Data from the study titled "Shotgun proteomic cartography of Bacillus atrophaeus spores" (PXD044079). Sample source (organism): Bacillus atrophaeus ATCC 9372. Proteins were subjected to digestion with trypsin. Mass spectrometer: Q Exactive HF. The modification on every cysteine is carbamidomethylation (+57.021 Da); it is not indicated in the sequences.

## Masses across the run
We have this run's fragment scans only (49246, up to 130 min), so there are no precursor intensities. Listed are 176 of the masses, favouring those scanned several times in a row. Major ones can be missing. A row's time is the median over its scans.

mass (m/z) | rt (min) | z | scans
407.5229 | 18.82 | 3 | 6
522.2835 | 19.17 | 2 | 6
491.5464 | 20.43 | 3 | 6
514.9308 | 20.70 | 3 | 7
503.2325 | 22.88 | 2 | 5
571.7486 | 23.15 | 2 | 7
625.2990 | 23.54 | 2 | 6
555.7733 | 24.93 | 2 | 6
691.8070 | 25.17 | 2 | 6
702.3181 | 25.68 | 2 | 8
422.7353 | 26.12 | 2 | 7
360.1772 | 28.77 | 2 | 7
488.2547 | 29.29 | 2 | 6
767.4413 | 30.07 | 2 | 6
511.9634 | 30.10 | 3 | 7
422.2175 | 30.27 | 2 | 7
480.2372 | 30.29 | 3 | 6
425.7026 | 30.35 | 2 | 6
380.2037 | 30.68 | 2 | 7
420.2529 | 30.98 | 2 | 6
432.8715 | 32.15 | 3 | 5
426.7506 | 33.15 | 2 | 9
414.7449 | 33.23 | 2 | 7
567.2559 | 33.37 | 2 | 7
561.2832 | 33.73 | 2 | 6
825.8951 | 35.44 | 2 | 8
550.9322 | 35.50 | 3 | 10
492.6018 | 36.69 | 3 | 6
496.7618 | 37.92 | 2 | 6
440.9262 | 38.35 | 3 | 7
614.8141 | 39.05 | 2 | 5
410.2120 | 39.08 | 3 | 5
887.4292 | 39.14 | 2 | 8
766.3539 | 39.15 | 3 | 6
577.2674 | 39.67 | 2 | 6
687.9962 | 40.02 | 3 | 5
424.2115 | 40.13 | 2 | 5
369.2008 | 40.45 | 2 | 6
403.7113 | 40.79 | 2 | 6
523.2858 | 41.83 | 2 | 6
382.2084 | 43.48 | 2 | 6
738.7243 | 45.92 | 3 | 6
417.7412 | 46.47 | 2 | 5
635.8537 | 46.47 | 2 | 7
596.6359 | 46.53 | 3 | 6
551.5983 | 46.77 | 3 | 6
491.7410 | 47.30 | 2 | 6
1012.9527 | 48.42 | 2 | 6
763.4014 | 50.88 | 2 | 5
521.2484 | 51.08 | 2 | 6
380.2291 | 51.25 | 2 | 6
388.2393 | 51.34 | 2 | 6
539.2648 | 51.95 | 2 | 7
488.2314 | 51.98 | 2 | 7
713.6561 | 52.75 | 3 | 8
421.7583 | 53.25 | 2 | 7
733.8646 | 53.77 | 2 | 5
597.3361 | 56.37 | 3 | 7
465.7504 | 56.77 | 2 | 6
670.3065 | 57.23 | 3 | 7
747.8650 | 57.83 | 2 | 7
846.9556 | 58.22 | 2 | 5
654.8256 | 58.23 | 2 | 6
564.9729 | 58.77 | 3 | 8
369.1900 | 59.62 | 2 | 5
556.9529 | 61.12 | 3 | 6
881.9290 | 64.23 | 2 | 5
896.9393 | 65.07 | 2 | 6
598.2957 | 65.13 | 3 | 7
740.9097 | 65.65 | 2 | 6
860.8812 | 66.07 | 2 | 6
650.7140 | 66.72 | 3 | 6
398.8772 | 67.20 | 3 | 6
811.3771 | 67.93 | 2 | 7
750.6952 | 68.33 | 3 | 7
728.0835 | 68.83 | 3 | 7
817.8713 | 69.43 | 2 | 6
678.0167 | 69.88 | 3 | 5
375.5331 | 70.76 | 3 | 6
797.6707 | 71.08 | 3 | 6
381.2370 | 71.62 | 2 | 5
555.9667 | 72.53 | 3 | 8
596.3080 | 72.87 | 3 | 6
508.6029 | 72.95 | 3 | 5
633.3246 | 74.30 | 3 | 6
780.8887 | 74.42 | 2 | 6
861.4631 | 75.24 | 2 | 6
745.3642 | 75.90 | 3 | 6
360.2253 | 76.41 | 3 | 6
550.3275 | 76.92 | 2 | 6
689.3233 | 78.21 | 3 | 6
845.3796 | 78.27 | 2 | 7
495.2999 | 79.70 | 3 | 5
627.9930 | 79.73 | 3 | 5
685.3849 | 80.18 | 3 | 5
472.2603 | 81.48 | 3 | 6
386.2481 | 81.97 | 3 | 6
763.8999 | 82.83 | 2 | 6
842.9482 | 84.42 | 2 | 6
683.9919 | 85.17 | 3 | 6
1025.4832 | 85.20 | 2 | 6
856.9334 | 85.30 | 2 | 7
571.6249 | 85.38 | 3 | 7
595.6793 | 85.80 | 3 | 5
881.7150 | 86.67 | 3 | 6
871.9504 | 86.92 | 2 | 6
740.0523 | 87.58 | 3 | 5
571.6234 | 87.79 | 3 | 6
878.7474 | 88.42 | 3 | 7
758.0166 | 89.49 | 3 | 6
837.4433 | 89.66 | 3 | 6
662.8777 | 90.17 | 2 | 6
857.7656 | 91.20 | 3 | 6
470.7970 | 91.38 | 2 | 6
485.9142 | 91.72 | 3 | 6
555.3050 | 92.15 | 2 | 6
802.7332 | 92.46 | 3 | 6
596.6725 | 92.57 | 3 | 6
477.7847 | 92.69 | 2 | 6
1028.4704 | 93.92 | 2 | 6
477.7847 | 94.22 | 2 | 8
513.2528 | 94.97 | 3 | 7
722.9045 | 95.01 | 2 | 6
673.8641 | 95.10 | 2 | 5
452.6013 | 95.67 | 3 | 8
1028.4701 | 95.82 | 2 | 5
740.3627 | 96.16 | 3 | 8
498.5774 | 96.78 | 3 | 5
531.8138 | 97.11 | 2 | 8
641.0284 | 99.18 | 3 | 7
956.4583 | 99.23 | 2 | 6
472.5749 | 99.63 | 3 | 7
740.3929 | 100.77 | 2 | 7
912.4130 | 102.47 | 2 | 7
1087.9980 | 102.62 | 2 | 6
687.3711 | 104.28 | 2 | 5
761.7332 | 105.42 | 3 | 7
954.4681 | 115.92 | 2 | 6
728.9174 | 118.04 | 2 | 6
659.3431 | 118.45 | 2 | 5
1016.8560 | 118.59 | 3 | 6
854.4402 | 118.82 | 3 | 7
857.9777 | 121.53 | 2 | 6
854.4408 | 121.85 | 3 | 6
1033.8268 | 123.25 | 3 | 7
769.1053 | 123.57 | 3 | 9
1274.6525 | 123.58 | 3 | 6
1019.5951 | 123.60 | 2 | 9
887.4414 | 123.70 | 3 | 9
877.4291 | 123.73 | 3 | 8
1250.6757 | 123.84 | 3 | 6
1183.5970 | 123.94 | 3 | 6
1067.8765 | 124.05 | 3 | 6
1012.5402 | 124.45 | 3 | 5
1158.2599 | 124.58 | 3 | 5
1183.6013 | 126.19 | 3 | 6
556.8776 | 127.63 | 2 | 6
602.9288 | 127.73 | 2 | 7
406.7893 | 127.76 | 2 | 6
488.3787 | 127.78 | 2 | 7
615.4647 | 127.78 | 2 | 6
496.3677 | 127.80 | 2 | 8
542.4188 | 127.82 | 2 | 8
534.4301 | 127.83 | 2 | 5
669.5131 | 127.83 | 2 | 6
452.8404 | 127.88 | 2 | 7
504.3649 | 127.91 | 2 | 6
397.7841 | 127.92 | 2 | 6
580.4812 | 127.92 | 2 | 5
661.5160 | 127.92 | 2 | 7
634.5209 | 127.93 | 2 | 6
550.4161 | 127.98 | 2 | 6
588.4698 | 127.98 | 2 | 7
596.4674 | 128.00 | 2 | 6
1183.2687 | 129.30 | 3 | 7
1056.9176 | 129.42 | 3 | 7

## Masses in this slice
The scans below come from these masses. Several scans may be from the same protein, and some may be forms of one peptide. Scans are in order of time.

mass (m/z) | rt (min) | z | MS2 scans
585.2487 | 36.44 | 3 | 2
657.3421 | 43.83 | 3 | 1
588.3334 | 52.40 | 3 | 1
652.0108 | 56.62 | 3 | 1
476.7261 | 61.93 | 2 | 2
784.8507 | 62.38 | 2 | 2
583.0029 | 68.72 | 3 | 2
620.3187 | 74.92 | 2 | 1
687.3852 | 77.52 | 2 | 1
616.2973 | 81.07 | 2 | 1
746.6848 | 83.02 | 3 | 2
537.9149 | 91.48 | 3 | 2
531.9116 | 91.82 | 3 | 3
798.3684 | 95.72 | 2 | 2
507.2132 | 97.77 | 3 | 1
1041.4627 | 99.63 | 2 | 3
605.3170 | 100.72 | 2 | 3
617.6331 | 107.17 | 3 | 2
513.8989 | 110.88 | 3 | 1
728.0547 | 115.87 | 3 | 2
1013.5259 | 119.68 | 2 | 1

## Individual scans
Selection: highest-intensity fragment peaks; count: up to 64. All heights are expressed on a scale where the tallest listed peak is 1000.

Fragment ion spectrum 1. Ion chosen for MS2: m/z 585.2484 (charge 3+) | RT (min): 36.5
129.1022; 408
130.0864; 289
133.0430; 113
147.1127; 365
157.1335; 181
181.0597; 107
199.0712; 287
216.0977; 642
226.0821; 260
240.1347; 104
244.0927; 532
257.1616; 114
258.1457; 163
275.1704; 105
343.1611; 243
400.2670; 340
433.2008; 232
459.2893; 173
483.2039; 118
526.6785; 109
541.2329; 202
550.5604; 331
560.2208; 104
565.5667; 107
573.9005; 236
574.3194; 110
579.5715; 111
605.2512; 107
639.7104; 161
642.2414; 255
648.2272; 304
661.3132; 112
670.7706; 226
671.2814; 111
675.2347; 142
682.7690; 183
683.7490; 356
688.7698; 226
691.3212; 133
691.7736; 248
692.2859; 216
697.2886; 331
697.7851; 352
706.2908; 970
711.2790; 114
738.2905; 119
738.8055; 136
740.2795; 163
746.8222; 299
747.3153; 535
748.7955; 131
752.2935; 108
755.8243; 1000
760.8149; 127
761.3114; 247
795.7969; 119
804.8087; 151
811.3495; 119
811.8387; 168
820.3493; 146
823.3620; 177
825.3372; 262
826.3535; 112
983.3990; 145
Explained peaks: nothing assigned
Top hit: no confident match

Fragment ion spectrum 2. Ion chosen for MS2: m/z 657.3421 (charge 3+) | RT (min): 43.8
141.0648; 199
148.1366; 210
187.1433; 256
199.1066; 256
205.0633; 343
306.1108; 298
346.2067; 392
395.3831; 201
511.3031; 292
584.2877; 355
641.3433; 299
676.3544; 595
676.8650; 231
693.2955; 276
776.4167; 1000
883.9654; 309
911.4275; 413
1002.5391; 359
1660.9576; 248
Explained peaks:
m/z 141.0648: b2-CH4SO
m/z 205.0633: b2
m/z 306.1108: b3
m/z 346.2067: y4
m/z 676.3544: y14^2+
m/z 776.4167: y16^2+
m/z 911.4275: y9
Top hit: GM(ox)TLSIALAGKGQHQDAGAK (confidence 0.90)
Protein: FeS cluster formation protein (BATR1942_14250, A0ABM5M0W1)

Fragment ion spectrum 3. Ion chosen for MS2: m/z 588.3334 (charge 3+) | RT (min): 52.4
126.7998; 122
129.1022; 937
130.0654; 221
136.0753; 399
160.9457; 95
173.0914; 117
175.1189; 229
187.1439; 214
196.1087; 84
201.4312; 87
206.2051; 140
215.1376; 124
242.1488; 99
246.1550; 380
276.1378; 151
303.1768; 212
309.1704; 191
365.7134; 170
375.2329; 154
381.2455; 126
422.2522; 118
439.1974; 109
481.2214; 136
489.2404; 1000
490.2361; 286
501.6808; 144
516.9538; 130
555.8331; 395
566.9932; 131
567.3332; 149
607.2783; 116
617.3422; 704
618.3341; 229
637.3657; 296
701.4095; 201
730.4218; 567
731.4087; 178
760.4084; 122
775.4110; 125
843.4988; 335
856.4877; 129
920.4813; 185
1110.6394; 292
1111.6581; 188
Explained peaks:
m/z 136.0753: immonium Y
m/z 175.1189: y1
m/z 187.1439: a2
m/z 215.1376: b2
m/z 246.1550: y2
m/z 276.1378: internal-M(ox)K
m/z 303.1768: y3
m/z 309.1704: y6^2+
m/z 365.7134: y7^2+
m/z 381.2455: internal-PAVI
m/z 422.2522: y8^2+
m/z 439.1974: internal-M(ox)KY
m/z 489.2404: y5
m/z 516.9538: y14^3+
m/z 555.8331: y11^2+
m/z 617.3422: y6
m/z 637.3657: y12^2+
m/z 701.4095: y13^2+
m/z 730.4218: y7
m/z 843.4988: y8
m/z 856.4877: b8-CH4SO
m/z 920.4813: b8
Top hit: LTM(ox)KYPAVILKGEGAR (confidence 0.99)
Protein: FeS cluster formation protein (BATR1942_14250, A0ABM5M0W1)

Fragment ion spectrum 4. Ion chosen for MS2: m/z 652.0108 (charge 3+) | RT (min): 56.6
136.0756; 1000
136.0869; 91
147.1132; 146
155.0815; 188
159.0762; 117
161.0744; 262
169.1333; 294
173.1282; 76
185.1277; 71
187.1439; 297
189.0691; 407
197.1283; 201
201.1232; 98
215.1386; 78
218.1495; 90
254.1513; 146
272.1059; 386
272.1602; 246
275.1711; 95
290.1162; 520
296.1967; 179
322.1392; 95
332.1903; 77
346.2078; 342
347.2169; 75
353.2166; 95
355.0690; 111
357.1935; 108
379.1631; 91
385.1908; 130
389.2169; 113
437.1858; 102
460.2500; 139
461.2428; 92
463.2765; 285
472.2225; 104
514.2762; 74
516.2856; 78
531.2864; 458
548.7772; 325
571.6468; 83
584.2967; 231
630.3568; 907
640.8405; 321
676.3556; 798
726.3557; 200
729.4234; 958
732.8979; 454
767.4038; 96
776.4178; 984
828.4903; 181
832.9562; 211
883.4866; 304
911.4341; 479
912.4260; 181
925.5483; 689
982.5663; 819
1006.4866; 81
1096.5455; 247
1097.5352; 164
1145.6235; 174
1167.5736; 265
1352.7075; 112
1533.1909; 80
Against scan 2, this peptide measures about 15.99 Da lighter. Shared peaks include that scan's y4, y9, y14^2+ and y16^2+. Shifted by that mass: that scan's b2 to 189.0691, b3 to 290.1162.
Explained peaks:
m/z 147.1132: y1
m/z 161.0744: a2
m/z 185.1277: internal-IA
m/z 187.1439: internal-TL-CO
m/z 189.0691: b2
m/z 197.1283: internal-TL-H2O
m/z 201.1232: y2-NH3
m/z 215.1386: internal-TL
m/z 218.1495: y2
m/z 254.1513: internal-SIA-H2O
m/z 272.1059: b3-H2O
m/z 272.1602: internal-SIA
m/z 275.1711: y3
m/z 290.1162: b3
m/z 346.2078: y4
m/z 385.1908: b4-H2O
m/z 472.2225: b5-H2O
m/z 548.7772: y11^2+
m/z 584.2967: y12^2+
m/z 640.8405: y13^2+
m/z 676.3556: y14^2+
m/z 726.3557: y7
m/z 732.8979: y15^2+
m/z 767.4038: y16-H2O^2+
m/z 776.4178: y16^2+
m/z 832.9562: y17^2+
m/z 883.4866: y18^2+
m/z 911.4341: y9
m/z 1096.5455: y11
m/z 1167.5736: y12
Top hit: GMTLSIALAGKGQHQDAGAK (confidence 0.99)
Protein: FeS cluster formation protein (BATR1942_14250, A0ABM5M0W1)
Looks chimeric with: SAYGPVVVAQNAK/2 at m/z 652.35, with b2 159.0762, b3 322.1392, y3 332.1903, b4 379.1631, y4 460.2500, y5 531.2864, y6 630.3568, y7 729.4234, y8 828.4903, y9 925.5483, y10 982.5663, y11 1145.6235

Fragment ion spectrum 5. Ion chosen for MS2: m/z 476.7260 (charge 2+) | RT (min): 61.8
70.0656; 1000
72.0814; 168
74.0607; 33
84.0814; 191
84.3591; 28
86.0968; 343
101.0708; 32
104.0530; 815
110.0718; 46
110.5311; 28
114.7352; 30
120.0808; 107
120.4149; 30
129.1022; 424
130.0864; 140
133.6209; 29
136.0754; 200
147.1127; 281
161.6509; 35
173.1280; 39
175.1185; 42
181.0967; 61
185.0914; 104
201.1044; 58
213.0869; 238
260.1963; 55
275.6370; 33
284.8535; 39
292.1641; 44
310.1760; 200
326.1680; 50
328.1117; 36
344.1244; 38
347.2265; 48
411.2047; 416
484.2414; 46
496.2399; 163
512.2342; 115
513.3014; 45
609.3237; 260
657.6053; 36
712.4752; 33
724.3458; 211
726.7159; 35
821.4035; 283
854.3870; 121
Explained peaks:
m/z 70.0656: immonium P
m/z 84.0814: immonium K-NH3
m/z 86.0968: immonium L/I
m/z 104.0530: immonium M
m/z 129.1022: y1-H2O
m/z 130.0864: y1-NH3
m/z 136.0754: immonium Y
m/z 147.1127: y1
m/z 185.0914: internal-PD-CO
m/z 201.1044: a2
m/z 213.0869: internal-PD
m/z 292.1641: y2-H2O
m/z 310.1760: y2
m/z 326.1680: internal-PDI
m/z 344.1244: b3
m/z 411.2047: y7^2+
m/z 496.2399: y4
m/z 512.2342: internal-PDIGE
m/z 609.3237: y5
m/z 724.3458: y6
m/z 821.4035: y7
Top hit: MPDIGEYK (confidence 0.99)
Protein: FeS cluster formation protein (BATR1942_14250, A0ABM5M0W1)

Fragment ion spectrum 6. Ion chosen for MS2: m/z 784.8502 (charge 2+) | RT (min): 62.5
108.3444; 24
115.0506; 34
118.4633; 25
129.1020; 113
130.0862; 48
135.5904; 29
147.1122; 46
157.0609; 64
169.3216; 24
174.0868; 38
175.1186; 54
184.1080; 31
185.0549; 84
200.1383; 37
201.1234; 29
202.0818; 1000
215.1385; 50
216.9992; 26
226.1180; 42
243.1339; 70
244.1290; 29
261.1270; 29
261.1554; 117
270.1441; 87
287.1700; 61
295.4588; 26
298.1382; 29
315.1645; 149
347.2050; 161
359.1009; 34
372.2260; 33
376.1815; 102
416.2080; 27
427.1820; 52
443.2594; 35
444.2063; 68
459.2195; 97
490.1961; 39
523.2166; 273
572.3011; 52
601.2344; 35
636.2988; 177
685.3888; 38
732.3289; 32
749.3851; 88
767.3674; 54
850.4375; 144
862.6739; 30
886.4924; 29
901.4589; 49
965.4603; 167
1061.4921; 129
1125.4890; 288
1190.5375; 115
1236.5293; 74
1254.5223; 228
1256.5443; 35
Explained peaks:
m/z 129.1020: y1-H2O
m/z 130.0862: y1-NH3
m/z 147.1122: y1
m/z 174.0868: a2
m/z 185.0549: b2-NH3
m/z 202.0818: b2
m/z 215.1385: internal-TL
m/z 243.1339: internal-IE
m/z 244.1290: y2-NH3
m/z 261.1270: internal-IM(ox)
m/z 261.1554: y2
m/z 287.1700: a3
m/z 298.1382: b3-NH3
m/z 315.1645: b3
m/z 376.1815: y3
m/z 427.1820: b4-NH3
m/z 444.2063: b4
m/z 459.2195: y4-CH4SO
m/z 490.1961: internal-CDTL
m/z 523.2166: y4
m/z 572.3011: y5-CH4SO
m/z 636.2988: y5
m/z 685.3888: y6-CH4SO
m/z 732.3289: y12-H2O^2+
m/z 749.3851: y6
m/z 850.4375: y7
m/z 901.4589: y8-CH4SO
m/z 965.4603: y8
m/z 1061.4921: y9-CH4SO
m/z 1125.4890: y9
m/z 1190.5375: y10-CH4SO
m/z 1236.5293: y10-H2O
m/z 1254.5223: y10
Top hit: SNIECDTLIM(ox)DNK (confidence 0.99)
Protein: FeS cluster formation protein (BATR1942_14250, A0ABM5M0W1)

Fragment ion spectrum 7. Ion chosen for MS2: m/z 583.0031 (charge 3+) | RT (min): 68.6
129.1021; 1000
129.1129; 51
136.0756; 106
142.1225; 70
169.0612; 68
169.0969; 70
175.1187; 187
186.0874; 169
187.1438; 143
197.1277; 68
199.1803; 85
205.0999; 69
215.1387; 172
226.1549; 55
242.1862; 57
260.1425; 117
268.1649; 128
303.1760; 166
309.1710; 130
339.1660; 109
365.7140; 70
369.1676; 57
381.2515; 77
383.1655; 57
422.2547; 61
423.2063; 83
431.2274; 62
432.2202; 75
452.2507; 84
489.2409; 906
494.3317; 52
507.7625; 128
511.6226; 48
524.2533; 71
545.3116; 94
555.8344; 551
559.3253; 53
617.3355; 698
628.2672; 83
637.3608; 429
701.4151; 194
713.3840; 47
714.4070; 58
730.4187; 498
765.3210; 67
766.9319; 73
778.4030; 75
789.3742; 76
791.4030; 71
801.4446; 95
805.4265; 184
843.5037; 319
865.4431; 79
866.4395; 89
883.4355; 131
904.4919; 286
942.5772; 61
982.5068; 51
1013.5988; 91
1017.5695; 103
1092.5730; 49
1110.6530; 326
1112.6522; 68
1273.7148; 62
Compared with scan 3, the neutral mass is about 15.99 Da lighter. The peaks in common include scan 3's y6^2+, y7, y7^2+, y8, y8^2+, y11^2+, y12^2+ and y13^2+. Moved by the same mass, divided by the ion's charge: scan 3's b8 to 904.4919, y14^3+ to 511.6226.
Explained peaks:
m/z 129.1129: immonium R
m/z 136.0756: immonium Y
m/z 169.0969: internal-PA
m/z 175.1187: y1
m/z 187.1438: a2
m/z 197.1277: b2-H2O
m/z 215.1387: b2
m/z 242.1862: internal-LK
m/z 260.1425: internal-MK
m/z 268.1649: internal-PAV
m/z 303.1760: y3
m/z 309.1710: y6^2+
m/z 365.7140: y7^2+
m/z 381.2515: internal-PAVI
m/z 422.2547: y8^2+
m/z 423.2063: internal-MKY
m/z 431.2274: internal-YPAV
m/z 432.2202: y4
m/z 489.2409: y5
m/z 494.3317: internal-PAVIL
m/z 511.6226: y14^3+
m/z 524.2533: internal-TMKY
m/z 555.8344: y11^2+
m/z 617.3355: y6
m/z 637.3608: y12^2+
m/z 701.4151: y13^2+
m/z 713.3840: y7-NH3
m/z 714.4070: b13-NH3^2+
m/z 730.4187: y7
m/z 766.9319: y14^2+
m/z 805.4265: b7
m/z 843.5037: y8
m/z 904.4919: b8
m/z 942.5772: y9
m/z 1013.5988: y10
m/z 1017.5695: b9
m/z 1110.6530: y11
m/z 1112.6522: b10-H2O
m/z 1273.7148: y12
Top hit: LTMKYPAVILKGEGAR (confidence 0.99)
Protein: FeS cluster formation protein (BATR1942_14250, A0ABM5M0W1)

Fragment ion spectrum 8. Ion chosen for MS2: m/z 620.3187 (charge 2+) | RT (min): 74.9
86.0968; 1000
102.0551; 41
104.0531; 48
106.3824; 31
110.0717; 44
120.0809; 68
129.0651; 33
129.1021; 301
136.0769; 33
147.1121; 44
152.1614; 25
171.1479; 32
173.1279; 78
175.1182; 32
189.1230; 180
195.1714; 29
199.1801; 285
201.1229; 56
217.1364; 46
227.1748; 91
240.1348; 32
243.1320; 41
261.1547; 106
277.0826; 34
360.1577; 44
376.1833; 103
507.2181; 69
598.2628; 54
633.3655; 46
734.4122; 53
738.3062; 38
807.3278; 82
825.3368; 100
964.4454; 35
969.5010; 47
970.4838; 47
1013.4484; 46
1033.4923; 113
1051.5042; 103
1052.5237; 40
Explained peaks:
m/z 86.0968: immonium L/I
m/z 102.0551: immonium E
m/z 104.0531: immonium M
m/z 120.0809: immonium F
m/z 173.1279: internal-SI-CO
m/z 189.1230: y2
m/z 199.1801: a2
m/z 201.1229: internal-SI
m/z 227.1748: b2
m/z 277.0826: internal-EM(ox)
m/z 738.3062: y7
m/z 1013.4484: y9
m/z 1033.4923: b9-H2O
m/z 1051.5042: b9
Top hit: LIKFEM(ox)EGSIG (confidence 0.90)
Protein: FeS cluster formation protein (BATR1942_14250, A0ABM5M0W1)

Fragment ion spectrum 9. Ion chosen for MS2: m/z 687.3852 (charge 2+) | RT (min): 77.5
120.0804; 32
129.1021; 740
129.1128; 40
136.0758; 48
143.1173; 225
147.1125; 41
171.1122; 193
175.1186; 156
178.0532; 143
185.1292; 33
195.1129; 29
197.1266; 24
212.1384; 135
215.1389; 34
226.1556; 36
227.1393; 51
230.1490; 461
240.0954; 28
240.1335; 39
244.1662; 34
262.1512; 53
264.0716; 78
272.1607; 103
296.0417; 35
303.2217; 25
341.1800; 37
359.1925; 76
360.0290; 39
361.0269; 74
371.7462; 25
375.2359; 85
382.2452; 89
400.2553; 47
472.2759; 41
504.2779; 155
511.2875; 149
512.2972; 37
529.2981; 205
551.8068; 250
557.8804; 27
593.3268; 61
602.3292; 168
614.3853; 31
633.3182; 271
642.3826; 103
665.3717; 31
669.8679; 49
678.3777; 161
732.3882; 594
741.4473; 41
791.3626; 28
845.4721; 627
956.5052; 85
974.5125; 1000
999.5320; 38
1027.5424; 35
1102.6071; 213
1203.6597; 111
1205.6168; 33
Explained peaks:
m/z 129.1128: immonium R
m/z 143.1173: a2
m/z 171.1122: b2
m/z 175.1186: y1
m/z 197.1266: internal-LT-H2O
m/z 212.1384: internal-TK-H2O
m/z 215.1389: internal-LT
m/z 230.1490: internal-TK
m/z 244.1662: a3
m/z 262.1512: y2
m/z 272.1607: b3
m/z 341.1800: internal-TKE-H2O
m/z 359.1925: internal-TKE
m/z 375.2359: y3
m/z 382.2452: b4-H2O
m/z 400.2553: b4
m/z 472.2759: internal-LTKE
m/z 504.2779: y4
m/z 511.2875: b5-H2O
m/z 529.2981: b5
m/z 551.8068: y9^2+
m/z 593.3268: y10-H2O^2+
m/z 602.3292: y10^2+
m/z 614.3853: a6
m/z 633.3182: y5
m/z 642.3826: b6
m/z 678.3777: precursor-H2O^2+
m/z 732.3882: y6
m/z 741.4473: b7
m/z 845.4721: y7
m/z 956.5052: y8-H2O
m/z 974.5125: y8
m/z 999.5320: b9
m/z 1102.6071: y9
m/z 1203.6597: y10
Top hit: GLTKEIVEEISR (confidence 0.99)
Protein: FeS cluster formation protein (BATR1942_14250, A0ABM5M0W1)

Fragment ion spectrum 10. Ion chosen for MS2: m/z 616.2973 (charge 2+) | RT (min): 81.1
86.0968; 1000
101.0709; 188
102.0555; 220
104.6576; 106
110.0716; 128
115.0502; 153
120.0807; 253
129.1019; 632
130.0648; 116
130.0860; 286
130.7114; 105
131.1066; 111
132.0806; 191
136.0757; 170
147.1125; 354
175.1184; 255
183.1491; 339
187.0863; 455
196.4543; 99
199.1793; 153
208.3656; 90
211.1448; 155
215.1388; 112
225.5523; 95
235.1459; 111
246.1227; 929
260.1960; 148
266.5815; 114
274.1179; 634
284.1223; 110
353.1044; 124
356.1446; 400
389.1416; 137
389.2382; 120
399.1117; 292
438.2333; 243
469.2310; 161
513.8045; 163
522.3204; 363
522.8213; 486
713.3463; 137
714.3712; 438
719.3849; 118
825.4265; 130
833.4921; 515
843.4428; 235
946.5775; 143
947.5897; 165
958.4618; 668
Explained peaks:
m/z 86.0968: immonium L/I
m/z 102.0555: immonium E
m/z 129.1019: y1-H2O
m/z 130.0860: y1-NH3
m/z 147.1125: y1
m/z 246.1227: a2
m/z 260.1960: y2
m/z 274.1179: b2
m/z 356.1446: internal-PEE
m/z 389.1416: b3
m/z 389.2382: y3
m/z 469.2310: internal-PEEI
m/z 825.4265: y7-H2O
m/z 843.4428: y7
m/z 958.4618: y8
Top hit: SWDEVPEEIK (confidence 0.99)
Protein: FeS cluster formation protein (BATR1942_14250, A0ABM5M0W1)

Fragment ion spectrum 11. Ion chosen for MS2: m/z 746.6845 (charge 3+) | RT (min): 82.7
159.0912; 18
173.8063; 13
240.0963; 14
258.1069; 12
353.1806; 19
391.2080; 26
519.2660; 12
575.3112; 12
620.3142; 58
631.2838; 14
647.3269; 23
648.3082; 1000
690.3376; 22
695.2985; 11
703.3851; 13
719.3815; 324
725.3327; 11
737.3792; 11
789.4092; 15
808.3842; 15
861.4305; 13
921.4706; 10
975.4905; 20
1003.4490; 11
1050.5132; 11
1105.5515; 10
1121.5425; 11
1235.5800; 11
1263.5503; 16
Explained peaks:
m/z 159.0912: immonium W
m/z 575.3112: y6
m/z 690.3376: y7
m/z 789.4092: y8
m/z 975.4905: y9
m/z 1003.4490: b9
m/z 1235.5800: y11
m/z 1263.5503: b11
Top hit: RTVCEANATMEWVDGNIGSK (confidence 0.90)
Protein: FeS cluster formation protein (BATR1942_14250, A0ABM5M0W1)
Looks chimeric with: EQLAEIITM(ox)ENGK/2 at m/z 746.37, with b2 258.1069, y6 695.2985, y7 808.3842, y8 921.4706, y9 1050.5132, y10 1121.5425

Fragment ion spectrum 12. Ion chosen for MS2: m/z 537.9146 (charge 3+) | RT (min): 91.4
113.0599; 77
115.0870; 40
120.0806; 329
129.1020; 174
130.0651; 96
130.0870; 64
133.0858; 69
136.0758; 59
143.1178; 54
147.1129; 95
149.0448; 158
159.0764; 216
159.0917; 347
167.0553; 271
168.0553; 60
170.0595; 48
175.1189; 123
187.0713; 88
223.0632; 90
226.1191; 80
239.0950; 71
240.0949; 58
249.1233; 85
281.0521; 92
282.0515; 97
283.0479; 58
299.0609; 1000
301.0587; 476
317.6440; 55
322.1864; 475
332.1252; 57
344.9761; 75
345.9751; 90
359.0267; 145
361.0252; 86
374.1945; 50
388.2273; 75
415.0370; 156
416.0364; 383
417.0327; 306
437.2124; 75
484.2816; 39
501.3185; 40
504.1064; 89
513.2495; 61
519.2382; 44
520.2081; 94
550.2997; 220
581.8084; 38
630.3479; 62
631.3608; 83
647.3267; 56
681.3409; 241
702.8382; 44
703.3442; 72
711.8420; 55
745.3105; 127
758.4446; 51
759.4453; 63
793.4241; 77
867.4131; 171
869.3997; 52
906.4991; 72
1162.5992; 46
Explained peaks:
m/z 120.0806: immonium F
m/z 159.0917: immonium W
m/z 175.1189: y1
m/z 322.1864: y2
m/z 437.2124: y3
m/z 520.2081: b4
m/z 550.2997: y4
m/z 681.3409: y5
m/z 745.3105: b6
m/z 867.4131: y6
Top hit: M(ox)KDEPQWMLDFR (confidence 0.99)
Protein: FeS cluster formation protein (BATR1942_14250, A0ABM5M0W1)

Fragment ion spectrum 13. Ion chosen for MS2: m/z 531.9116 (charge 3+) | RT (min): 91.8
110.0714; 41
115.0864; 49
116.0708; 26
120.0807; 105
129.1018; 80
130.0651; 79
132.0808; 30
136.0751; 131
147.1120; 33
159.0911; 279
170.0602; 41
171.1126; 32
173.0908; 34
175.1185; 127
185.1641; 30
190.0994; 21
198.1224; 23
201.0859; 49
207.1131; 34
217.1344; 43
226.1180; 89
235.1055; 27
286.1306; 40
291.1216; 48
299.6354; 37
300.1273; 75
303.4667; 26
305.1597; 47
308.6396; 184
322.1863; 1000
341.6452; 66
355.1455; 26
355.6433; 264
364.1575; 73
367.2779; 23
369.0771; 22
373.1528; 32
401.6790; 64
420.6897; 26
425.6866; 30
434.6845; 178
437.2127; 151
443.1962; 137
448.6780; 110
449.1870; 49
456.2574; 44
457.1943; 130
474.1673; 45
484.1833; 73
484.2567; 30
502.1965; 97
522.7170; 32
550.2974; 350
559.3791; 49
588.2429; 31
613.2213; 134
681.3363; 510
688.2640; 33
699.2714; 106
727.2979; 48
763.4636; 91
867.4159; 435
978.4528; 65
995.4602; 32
Against scan 12, the neutral mass is about 18.01 Da lighter. The peaks in common include scan 12's y1, y2, y3, y4, y5 and y6. Moved by the same mass: that scan's b4 to 502.1965.
Explained peaks:
m/z 120.0807: immonium F
m/z 159.0911: immonium W
m/z 175.1185: y1
m/z 198.1224: internal-KD(-h2o)-CO
m/z 226.1180: internal-KD(-h2o)
m/z 291.1216: b5-H2O^2+
m/z 300.1273: b5^2+
m/z 305.1597: y2-NH3
m/z 322.1863: y2
m/z 355.1455: b3-H2O
m/z 355.6433: b6-NH3^2+
m/z 364.1575: b6^2+
m/z 373.1528: b3
m/z 437.2127: y3
m/z 448.6780: b7-NH3^2+
m/z 457.1943: b7^2+
m/z 484.1833: b4-H2O
m/z 502.1965: b4
m/z 522.7170: b8^2+
m/z 550.2974: y4
m/z 681.3363: y5
m/z 867.4159: y6
m/z 978.4528: y7-NH3
Top hit: M(ox)KD(-h2o)EPQWMLDFR (confidence 0.75); or M(ox)KDE(-h2o)PQWMLDFR (confidence 0.15)
Protein: FeS cluster formation protein (BATR1942_14250, A0ABM5M0W1)

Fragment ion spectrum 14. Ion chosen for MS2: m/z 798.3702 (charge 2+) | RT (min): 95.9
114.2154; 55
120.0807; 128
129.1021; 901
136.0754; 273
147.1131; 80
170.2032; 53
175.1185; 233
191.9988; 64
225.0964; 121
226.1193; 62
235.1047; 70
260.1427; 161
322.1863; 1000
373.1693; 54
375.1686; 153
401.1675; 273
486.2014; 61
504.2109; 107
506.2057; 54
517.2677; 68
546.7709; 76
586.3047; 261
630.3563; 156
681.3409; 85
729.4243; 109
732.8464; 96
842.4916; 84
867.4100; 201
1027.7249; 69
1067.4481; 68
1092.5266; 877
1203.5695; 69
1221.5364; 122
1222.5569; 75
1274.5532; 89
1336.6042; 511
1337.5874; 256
Compared with scan 12, this peptide measures about 16.00 Da lighter. The peaks in common include that scan's y1, y2, y5 and y6. Moved by the same mass: scan 12's b4 to 504.2109.
Explained peaks:
m/z 120.0807: immonium F
m/z 175.1185: y1
m/z 226.1193: internal-PQ
m/z 260.1427: b2
m/z 322.1863: y2
m/z 373.1693: internal-KDE
m/z 375.1686: b3
m/z 486.2014: b4-H2O
m/z 504.2109: b4
m/z 546.7709: y8^2+
m/z 681.3409: y5
m/z 732.8464: y11^2+
m/z 867.4100: y6
m/z 1092.5266: y8
m/z 1203.5695: y9-H2O
m/z 1274.5532: b10
m/z 1336.6042: y10
Top hit: MKDEPQWMLDFR (confidence 0.99)
Protein: FeS cluster formation protein (BATR1942_14250, A0ABM5M0W1)

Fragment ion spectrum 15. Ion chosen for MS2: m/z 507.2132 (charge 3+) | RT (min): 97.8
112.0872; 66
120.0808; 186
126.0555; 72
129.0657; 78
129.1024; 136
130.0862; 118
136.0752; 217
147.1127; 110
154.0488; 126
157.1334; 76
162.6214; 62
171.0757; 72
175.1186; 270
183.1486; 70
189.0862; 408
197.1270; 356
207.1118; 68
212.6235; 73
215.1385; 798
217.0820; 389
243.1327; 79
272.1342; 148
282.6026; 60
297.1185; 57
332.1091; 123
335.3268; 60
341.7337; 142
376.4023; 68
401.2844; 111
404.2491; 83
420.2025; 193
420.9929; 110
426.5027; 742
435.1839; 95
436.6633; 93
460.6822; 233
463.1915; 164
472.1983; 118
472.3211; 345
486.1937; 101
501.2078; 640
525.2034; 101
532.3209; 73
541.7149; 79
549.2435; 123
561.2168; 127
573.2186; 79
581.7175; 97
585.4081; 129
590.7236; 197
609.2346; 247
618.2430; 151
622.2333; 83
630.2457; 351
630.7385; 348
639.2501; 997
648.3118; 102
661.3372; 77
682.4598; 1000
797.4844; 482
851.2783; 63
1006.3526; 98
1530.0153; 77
Explained peaks:
m/z 112.0872: immonium R-NH3
m/z 136.0752: immonium Y
m/z 175.1186: y1
m/z 215.1385: a2
m/z 243.1327: b2
m/z 272.1342: y2-NH3
m/z 420.2025: y3
m/z 426.5027: y10^3+
m/z 501.2078: precursor-H2O^3+
m/z 525.2034: y8^2+
m/z 549.2435: y4
m/z 581.7175: y9-H2O^2+
m/z 590.7236: y9^2+
m/z 630.2457: y10-H2O^2+
m/z 630.7385: y10-NH3^2+
m/z 639.2501: y10^2+
m/z 648.3118: y5
Top hit: ELPMEYAVEMNR plus a calcium ion in place of two protons (+37.947 Da), site not determined (confidence 0.90)
Protein: FeS cluster formation protein (BATR1942_14250, A0ABM5M0W1)

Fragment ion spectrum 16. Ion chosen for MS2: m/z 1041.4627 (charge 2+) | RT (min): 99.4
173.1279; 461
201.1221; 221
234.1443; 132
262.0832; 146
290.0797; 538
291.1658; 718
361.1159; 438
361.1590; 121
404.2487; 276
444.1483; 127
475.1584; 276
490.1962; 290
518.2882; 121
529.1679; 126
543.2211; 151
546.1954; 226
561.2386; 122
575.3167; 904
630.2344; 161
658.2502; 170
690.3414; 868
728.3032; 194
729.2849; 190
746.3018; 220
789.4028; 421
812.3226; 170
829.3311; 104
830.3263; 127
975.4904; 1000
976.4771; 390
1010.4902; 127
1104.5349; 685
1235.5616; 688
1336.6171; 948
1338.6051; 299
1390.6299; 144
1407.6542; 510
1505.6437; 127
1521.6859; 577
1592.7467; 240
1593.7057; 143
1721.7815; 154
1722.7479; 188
Against scan 11, this peptide measures about 156.12 Da lighter. Shared peaks include that scan's y6, y7, y8, y9 and y11.
Explained peaks:
m/z 173.1279: a2
m/z 201.1221: b2
m/z 234.1443: y2
m/z 262.0832: internal-CE-CO
m/z 290.0797: internal-CE
m/z 291.1658: y3
m/z 361.1159: internal-CEA
m/z 361.1590: b3
m/z 404.2487: y4
m/z 475.1584: internal-CEAN
m/z 490.1962: b4
m/z 518.2882: y5
m/z 543.2211: b5-H2O
m/z 561.2386: b5
m/z 575.3167: y6
m/z 658.2502: b6-NH3
m/z 690.3414: y7
m/z 728.3032: b7-H2O
m/z 729.2849: b7-NH3
m/z 746.3018: b7
m/z 789.4028: y8
m/z 830.3263: b8-NH3
m/z 975.4904: y9
m/z 1104.5349: y10
m/z 1235.5616: y11
m/z 1336.6171: y12
m/z 1390.6299: y13-NH3
m/z 1407.6542: y13
m/z 1521.6859: y14
m/z 1592.7467: y15
m/z 1721.7815: y16
Top hit: TVCEANATMEWVDGNIGSK (confidence 0.99)
Protein: FeS cluster formation protein (BATR1942_14250, A0ABM5M0W1)

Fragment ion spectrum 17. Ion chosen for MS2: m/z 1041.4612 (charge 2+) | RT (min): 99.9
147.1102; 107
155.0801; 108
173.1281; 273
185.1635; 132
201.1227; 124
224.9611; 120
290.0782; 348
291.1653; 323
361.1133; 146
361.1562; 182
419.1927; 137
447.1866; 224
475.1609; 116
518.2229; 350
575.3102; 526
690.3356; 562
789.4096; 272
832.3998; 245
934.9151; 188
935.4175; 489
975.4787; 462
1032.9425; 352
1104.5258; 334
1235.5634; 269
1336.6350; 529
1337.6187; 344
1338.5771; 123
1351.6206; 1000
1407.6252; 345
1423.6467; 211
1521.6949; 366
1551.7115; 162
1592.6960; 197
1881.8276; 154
The same precursor as scan 16 and at about the same time. Shared peaks include scan 16's y6, y7, y8, y9, y10, y11, y12 and y14.
Explained peaks:
m/z 147.1102: y1
m/z 173.1281: a2
m/z 201.1227: b2
m/z 290.0782: internal-CE
m/z 291.1653: y3
m/z 361.1133: internal-CEA
m/z 361.1562: b3
m/z 475.1609: internal-CEAN
m/z 575.3102: y6
m/z 690.3356: y7
m/z 789.4096: y8
m/z 975.4787: y9
m/z 1032.9425: precursor-NH3^2+
m/z 1104.5258: y10
m/z 1235.5634: y11
m/z 1336.6350: y12
m/z 1521.6949: y14
m/z 1881.8276: y17
Top hit: TVCEANATMEWVDGNIGSK (confidence 0.90)
Protein: FeS cluster formation protein (BATR1942_14250, A0ABM5M0W1)

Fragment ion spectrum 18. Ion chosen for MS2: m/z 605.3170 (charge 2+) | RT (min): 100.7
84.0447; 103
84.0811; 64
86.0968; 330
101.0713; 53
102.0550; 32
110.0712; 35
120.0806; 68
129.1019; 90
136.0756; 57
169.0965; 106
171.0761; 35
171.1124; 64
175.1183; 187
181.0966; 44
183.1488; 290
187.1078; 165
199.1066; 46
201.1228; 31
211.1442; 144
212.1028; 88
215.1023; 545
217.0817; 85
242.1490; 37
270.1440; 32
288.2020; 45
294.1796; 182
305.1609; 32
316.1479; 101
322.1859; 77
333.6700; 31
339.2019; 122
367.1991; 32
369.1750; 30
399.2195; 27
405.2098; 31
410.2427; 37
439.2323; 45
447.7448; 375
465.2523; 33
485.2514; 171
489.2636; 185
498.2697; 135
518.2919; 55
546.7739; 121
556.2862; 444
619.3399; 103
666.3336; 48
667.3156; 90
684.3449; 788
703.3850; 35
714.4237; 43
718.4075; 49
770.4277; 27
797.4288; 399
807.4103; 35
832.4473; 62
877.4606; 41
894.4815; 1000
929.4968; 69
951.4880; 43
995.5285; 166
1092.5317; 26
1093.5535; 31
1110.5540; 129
Explained peaks:
m/z 84.0447: immonium Q-NH3
m/z 86.0968: immonium L/I
m/z 101.0713: immonium Q
m/z 120.0806: immonium F
m/z 136.0756: immonium Y
m/z 171.1124: internal-TP-CO
m/z 175.1183: y1
m/z 181.0966: internal-TP-H2O
m/z 183.1488: internal-PL-CO
m/z 187.1078: a2
m/z 199.1066: internal-TP
m/z 211.1442: internal-PL
m/z 215.1023: b2
m/z 217.0817: internal-DT
m/z 242.1490: internal-LQ
m/z 305.1609: y2-NH3
m/z 316.1479: b3
m/z 322.1859: y2
m/z 339.2019: internal-PLQ
m/z 399.2195: y6^2+
m/z 439.2323: y7-NH3^2+
m/z 447.7448: y7^2+
m/z 485.2514: y3
m/z 489.2636: y8-H2O^2+
m/z 498.2697: y8^2+
m/z 546.7739: y9-H2O^2+
m/z 556.2862: y4
m/z 667.3156: y5-NH3
m/z 684.3449: y5
m/z 797.4288: y6
m/z 877.4606: y7-NH3
m/z 894.4815: y7
m/z 995.5285: y8
m/z 1110.5540: y9
Top hit: VDTPLQAYFR (confidence 0.99)
Protein: FeS cluster formation protein (BATR1942_14250, A0ABM5M0W1)
Looks chimeric with: MIKIDIPAPNVTITER/3 at m/z 604.34, with y3 405.2098, y4 518.2919, y5 619.3399, b6 714.4237, y6 718.4075, y7 832.4473, y8 929.4968

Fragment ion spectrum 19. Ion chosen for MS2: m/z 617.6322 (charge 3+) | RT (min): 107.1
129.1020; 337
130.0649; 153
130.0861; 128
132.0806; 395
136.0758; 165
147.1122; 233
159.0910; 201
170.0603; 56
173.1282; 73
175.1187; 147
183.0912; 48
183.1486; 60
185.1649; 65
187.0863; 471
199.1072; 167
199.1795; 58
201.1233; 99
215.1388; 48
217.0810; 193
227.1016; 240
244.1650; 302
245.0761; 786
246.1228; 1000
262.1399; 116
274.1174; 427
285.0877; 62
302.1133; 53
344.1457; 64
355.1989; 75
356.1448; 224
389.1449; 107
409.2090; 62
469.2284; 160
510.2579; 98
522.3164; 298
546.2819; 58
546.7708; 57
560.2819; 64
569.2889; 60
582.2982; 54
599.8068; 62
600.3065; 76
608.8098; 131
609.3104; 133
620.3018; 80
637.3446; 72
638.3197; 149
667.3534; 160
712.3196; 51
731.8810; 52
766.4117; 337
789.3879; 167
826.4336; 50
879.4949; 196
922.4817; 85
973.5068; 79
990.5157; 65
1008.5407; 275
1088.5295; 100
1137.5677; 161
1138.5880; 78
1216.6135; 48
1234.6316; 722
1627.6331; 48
Against scan 10, the neutral mass is about 619.29 Da heavier. Shared peaks include scan 10's b2, b3 and y1. Moved by the same mass: that scan's y2 to 879.4949 (y7 here), y3 to 1008.5407 (y8 here).
Explained peaks:
m/z 129.1020: y1-H2O
m/z 130.0861: y1-NH3
m/z 147.1122: y1
m/z 159.0910: immonium W
m/z 199.1072: internal-PE-CO
m/z 217.0810: internal-DE-CO
m/z 227.1016: internal-PE
m/z 245.0761: internal-DE
m/z 246.1228: a2
m/z 262.1399: y2
m/z 274.1174: b2
m/z 302.1133: internal-WD
m/z 344.1457: internal-DEV
m/z 356.1448: internal-PEE
m/z 389.1449: b3
m/z 409.2090: y3
m/z 469.2284: internal-PEEI
m/z 510.2579: y4
m/z 560.2819: y9-H2O^2+
m/z 569.2889: y9^2+
m/z 608.8098: y10-H2O^2+
m/z 609.3104: y10-NH3^2+
m/z 620.3018: y5-H2O
m/z 638.3197: y5
m/z 667.3534: y11^2+
m/z 731.8810: y12^2+
m/z 766.4117: y6
m/z 789.3879: y13^2+
m/z 879.4949: y7
m/z 990.5157: y8-H2O
m/z 1008.5407: y8
m/z 1137.5677: y9
m/z 1216.6135: y10-H2O
m/z 1234.6316: y10
Top hit: SWDEVPEEIKQTFDK (confidence 0.99)
Protein: FeS cluster formation protein (BATR1942_14250, A0ABM5M0W1)

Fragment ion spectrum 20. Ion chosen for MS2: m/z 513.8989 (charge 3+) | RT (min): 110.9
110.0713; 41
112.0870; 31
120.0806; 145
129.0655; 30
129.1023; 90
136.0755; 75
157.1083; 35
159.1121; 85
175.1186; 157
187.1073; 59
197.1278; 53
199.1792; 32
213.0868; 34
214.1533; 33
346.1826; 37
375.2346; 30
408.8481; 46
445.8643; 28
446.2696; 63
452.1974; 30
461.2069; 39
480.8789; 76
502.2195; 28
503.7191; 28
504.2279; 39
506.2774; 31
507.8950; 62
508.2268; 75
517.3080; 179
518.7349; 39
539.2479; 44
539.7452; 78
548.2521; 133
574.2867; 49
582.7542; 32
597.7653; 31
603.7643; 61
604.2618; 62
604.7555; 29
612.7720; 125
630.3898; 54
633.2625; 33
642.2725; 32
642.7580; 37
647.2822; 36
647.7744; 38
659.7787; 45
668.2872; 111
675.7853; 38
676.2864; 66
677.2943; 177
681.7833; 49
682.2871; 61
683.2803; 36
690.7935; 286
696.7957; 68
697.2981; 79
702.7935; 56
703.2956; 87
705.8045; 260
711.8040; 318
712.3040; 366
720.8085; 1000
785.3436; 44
Explained peaks: nothing assigned
Top hit: no confident match

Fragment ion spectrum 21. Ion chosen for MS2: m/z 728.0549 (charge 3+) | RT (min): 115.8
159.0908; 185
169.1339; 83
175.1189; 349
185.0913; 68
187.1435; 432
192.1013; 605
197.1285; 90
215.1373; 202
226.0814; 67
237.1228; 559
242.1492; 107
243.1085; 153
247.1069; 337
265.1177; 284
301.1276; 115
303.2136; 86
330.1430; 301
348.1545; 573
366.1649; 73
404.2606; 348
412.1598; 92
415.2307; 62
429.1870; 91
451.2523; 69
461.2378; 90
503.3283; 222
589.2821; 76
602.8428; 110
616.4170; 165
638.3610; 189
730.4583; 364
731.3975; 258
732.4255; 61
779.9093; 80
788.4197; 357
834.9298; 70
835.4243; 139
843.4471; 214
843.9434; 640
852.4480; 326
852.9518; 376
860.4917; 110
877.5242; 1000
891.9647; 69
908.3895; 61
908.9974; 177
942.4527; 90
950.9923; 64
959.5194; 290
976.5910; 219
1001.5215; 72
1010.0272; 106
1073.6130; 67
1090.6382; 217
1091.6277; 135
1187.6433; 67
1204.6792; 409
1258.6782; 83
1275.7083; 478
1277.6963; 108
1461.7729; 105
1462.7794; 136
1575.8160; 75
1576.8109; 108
Explained peaks:
m/z 159.0908: immonium W
m/z 175.1189: y1
m/z 187.1435: internal-TI-CO
m/z 197.1285: internal-TI-H2O
m/z 215.1373: internal-TI
m/z 237.1228: a2
m/z 242.1492: internal-IQ
m/z 243.1085: internal-QN
m/z 247.1069: b2-H2O
m/z 265.1177: b2
m/z 301.1276: internal-NW
m/z 303.2136: y2
m/z 348.1545: b3-H2O
m/z 366.1649: b3
m/z 404.2606: y3
m/z 429.1870: internal-QNW
m/z 461.2378: b4-H2O
m/z 503.3283: y4
m/z 602.8428: y10^2+
m/z 616.4170: y5
m/z 638.3610: y11^2+
m/z 730.4583: y6
m/z 731.3975: y12^2+
m/z 779.9093: y13-NH3^2+
m/z 788.4197: y13^2+
m/z 843.4471: y14-H2O^2+
m/z 843.9434: y14-NH3^2+
m/z 852.4480: y14^2+
m/z 852.9518: y14^2+ iso1
m/z 860.4917: y7-NH3
m/z 877.5242: y7
m/z 908.9974: y15^2+
m/z 950.9923: y16-NH3^2+
m/z 959.5194: y16^2+
m/z 976.5910: y8
m/z 1001.5215: y17-NH3^2+
m/z 1010.0272: y17^2+
m/z 1073.6130: y9-NH3
m/z 1090.6382: y9
m/z 1187.6433: y10-NH3
m/z 1204.6792: y10
m/z 1258.6782: y11-NH3
m/z 1275.7083: y11
m/z 1461.7729: y12
m/z 1462.7794: y12 iso1
m/z 1575.8160: y13
m/z 1576.8109: y13 iso1
Top hit: YTTIQNWANNVFNLVTKR (confidence 0.99)
Protein: FeS cluster formation protein (BATR1942_14250, A0ABM5M0W1)

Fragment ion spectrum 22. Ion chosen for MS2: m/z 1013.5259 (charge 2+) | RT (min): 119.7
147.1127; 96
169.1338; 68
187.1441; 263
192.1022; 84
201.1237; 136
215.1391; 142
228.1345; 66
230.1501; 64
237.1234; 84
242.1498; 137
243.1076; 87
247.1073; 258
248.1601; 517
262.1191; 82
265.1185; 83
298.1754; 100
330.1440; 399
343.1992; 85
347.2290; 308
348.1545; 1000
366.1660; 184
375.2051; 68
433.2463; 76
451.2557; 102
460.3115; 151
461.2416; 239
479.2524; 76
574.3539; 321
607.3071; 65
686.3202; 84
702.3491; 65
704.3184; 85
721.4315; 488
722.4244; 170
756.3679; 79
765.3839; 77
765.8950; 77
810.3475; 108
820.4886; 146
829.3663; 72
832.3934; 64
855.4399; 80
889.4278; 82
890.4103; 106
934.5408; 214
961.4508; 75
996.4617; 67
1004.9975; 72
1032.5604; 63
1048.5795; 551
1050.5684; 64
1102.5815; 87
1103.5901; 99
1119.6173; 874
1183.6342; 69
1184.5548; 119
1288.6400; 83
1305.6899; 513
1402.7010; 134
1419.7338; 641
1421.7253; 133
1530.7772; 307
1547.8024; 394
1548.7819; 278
Against scan 21, the neutral mass is about 156.11 Da lighter. The peaks in common include that scan's b2 and b3. Shifted by that mass: scan 21's y2 to 147.1127 (y1 here), y3 to 248.1601 (y2 here), y4 to 347.2290 (y3 here), y5 to 460.3115 (y4 here), y6 to 574.3539 (y5 here).
Explained peaks:
m/z 147.1127: y1
m/z 187.1441: internal-TI-CO
m/z 201.1237: internal-VT
m/z 215.1391: internal-TI
m/z 228.1345: internal-NL
m/z 230.1501: y2-H2O
m/z 237.1234: a2
m/z 242.1498: internal-IQ
m/z 243.1076: internal-QN
m/z 247.1073: b2-H2O
m/z 248.1601: y2
m/z 262.1191: internal-FN
m/z 265.1185: b2
m/z 343.1992: internal-TIQ
m/z 347.2290: y3
m/z 348.1545: b3-H2O
m/z 366.1660: b3
m/z 375.2051: internal-FNL
m/z 451.2557: a4
m/z 460.3115: y4
m/z 461.2416: b4-H2O
m/z 479.2524: b4
m/z 574.3539: y5
m/z 607.3071: b5
m/z 704.3184: b6-NH3
m/z 721.4315: y6
m/z 765.3839: y13-H2O^2+
m/z 765.8950: y13-NH3^2+
m/z 820.4886: y7
m/z 889.4278: b7-H2O
m/z 890.4103: b7-NH3
m/z 934.5408: y8
m/z 961.4508: b8-NH3
m/z 1004.9975: precursor-NH3^2+
m/z 1048.5795: y9
m/z 1102.5815: y10-NH3
m/z 1103.5901: y10-NH3 iso1
m/z 1119.6173: y10
m/z 1305.6899: y11
m/z 1402.7010: y12-NH3
m/z 1419.7338: y12
m/z 1530.7772: y13-NH3
m/z 1547.8024: y13
Top hit: YTTIQNWANNVFNLVTK (confidence 0.99)
Protein: FeS cluster formation protein (BATR1942_14250, A0ABM5M0W1)

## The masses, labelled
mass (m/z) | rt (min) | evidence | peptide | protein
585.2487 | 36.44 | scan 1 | no label | -
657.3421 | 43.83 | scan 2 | GM(ox)TLSIALAGKGQHQDAGAK | FeS cluster formation protein (A0ABM5M0W1)
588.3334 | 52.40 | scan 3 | LTM(ox)KYPAVILKGEGAR | FeS cluster formation protein (A0ABM5M0W1)
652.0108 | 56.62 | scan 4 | GMTLSIALAGKGQHQDAGAK | FeS cluster formation protein (A0ABM5M0W1)
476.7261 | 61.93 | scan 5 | MPDIGEYK | FeS cluster formation protein (A0ABM5M0W1)
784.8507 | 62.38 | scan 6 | SNIECDTLIM(ox)DNK | FeS cluster formation protein (A0ABM5M0W1)
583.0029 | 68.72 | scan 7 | LTMKYPAVILKGEGAR | FeS cluster formation protein (A0ABM5M0W1)
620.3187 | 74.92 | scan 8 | LIKFEM(ox)EGSIG | FeS cluster formation protein (A0ABM5M0W1)
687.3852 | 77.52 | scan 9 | GLTKEIVEEISR | FeS cluster formation protein (A0ABM5M0W1)
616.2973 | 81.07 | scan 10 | SWDEVPEEIK | FeS cluster formation protein (A0ABM5M0W1)
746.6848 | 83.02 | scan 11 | RTVCEANATMEWVDGNIGSK | FeS cluster formation protein (A0ABM5M0W1)
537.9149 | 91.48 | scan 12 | M(ox)KDEPQWMLDFR | FeS cluster formation protein (A0ABM5M0W1)
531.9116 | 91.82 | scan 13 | M(ox)KD(-h2o)EPQWMLDFR (site uncertain) | FeS cluster formation protein (A0ABM5M0W1)
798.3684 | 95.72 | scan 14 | MKDEPQWMLDFR | FeS cluster formation protein (A0ABM5M0W1)
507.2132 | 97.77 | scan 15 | ELPMEYAVEMNR, carrying a calcium ion in place of two protons (+37.947 Da) at an undetermined site | FeS cluster formation protein (A0ABM5M0W1)
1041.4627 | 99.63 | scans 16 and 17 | TVCEANATMEWVDGNIGSK | FeS cluster formation protein (A0ABM5M0W1)
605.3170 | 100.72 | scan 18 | VDTPLQAYFR | FeS cluster formation protein (A0ABM5M0W1)
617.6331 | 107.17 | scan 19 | SWDEVPEEIKQTFDK | FeS cluster formation protein (A0ABM5M0W1)
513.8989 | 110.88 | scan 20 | no label | -
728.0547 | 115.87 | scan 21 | YTTIQNWANNVFNLVTKR | FeS cluster formation protein (A0ABM5M0W1)
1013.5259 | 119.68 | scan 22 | YTTIQNWANNVFNLVTK | FeS cluster formation protein (A0ABM5M0W1)

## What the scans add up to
- Scans 2, 3, 4, 5, 6, 7, 8, 9, 10, 11, 12, 13, 14, 15, 16, 17, 18, 19, 21 and 22: 15 peptides of FeS cluster formation protein (BATR1942_14250, A0ABM5M0W1). These scans cover residues 5-12, 28-51, 91-105, 194-203, 258-330, 371-383 and 443-465 of its 465 residues.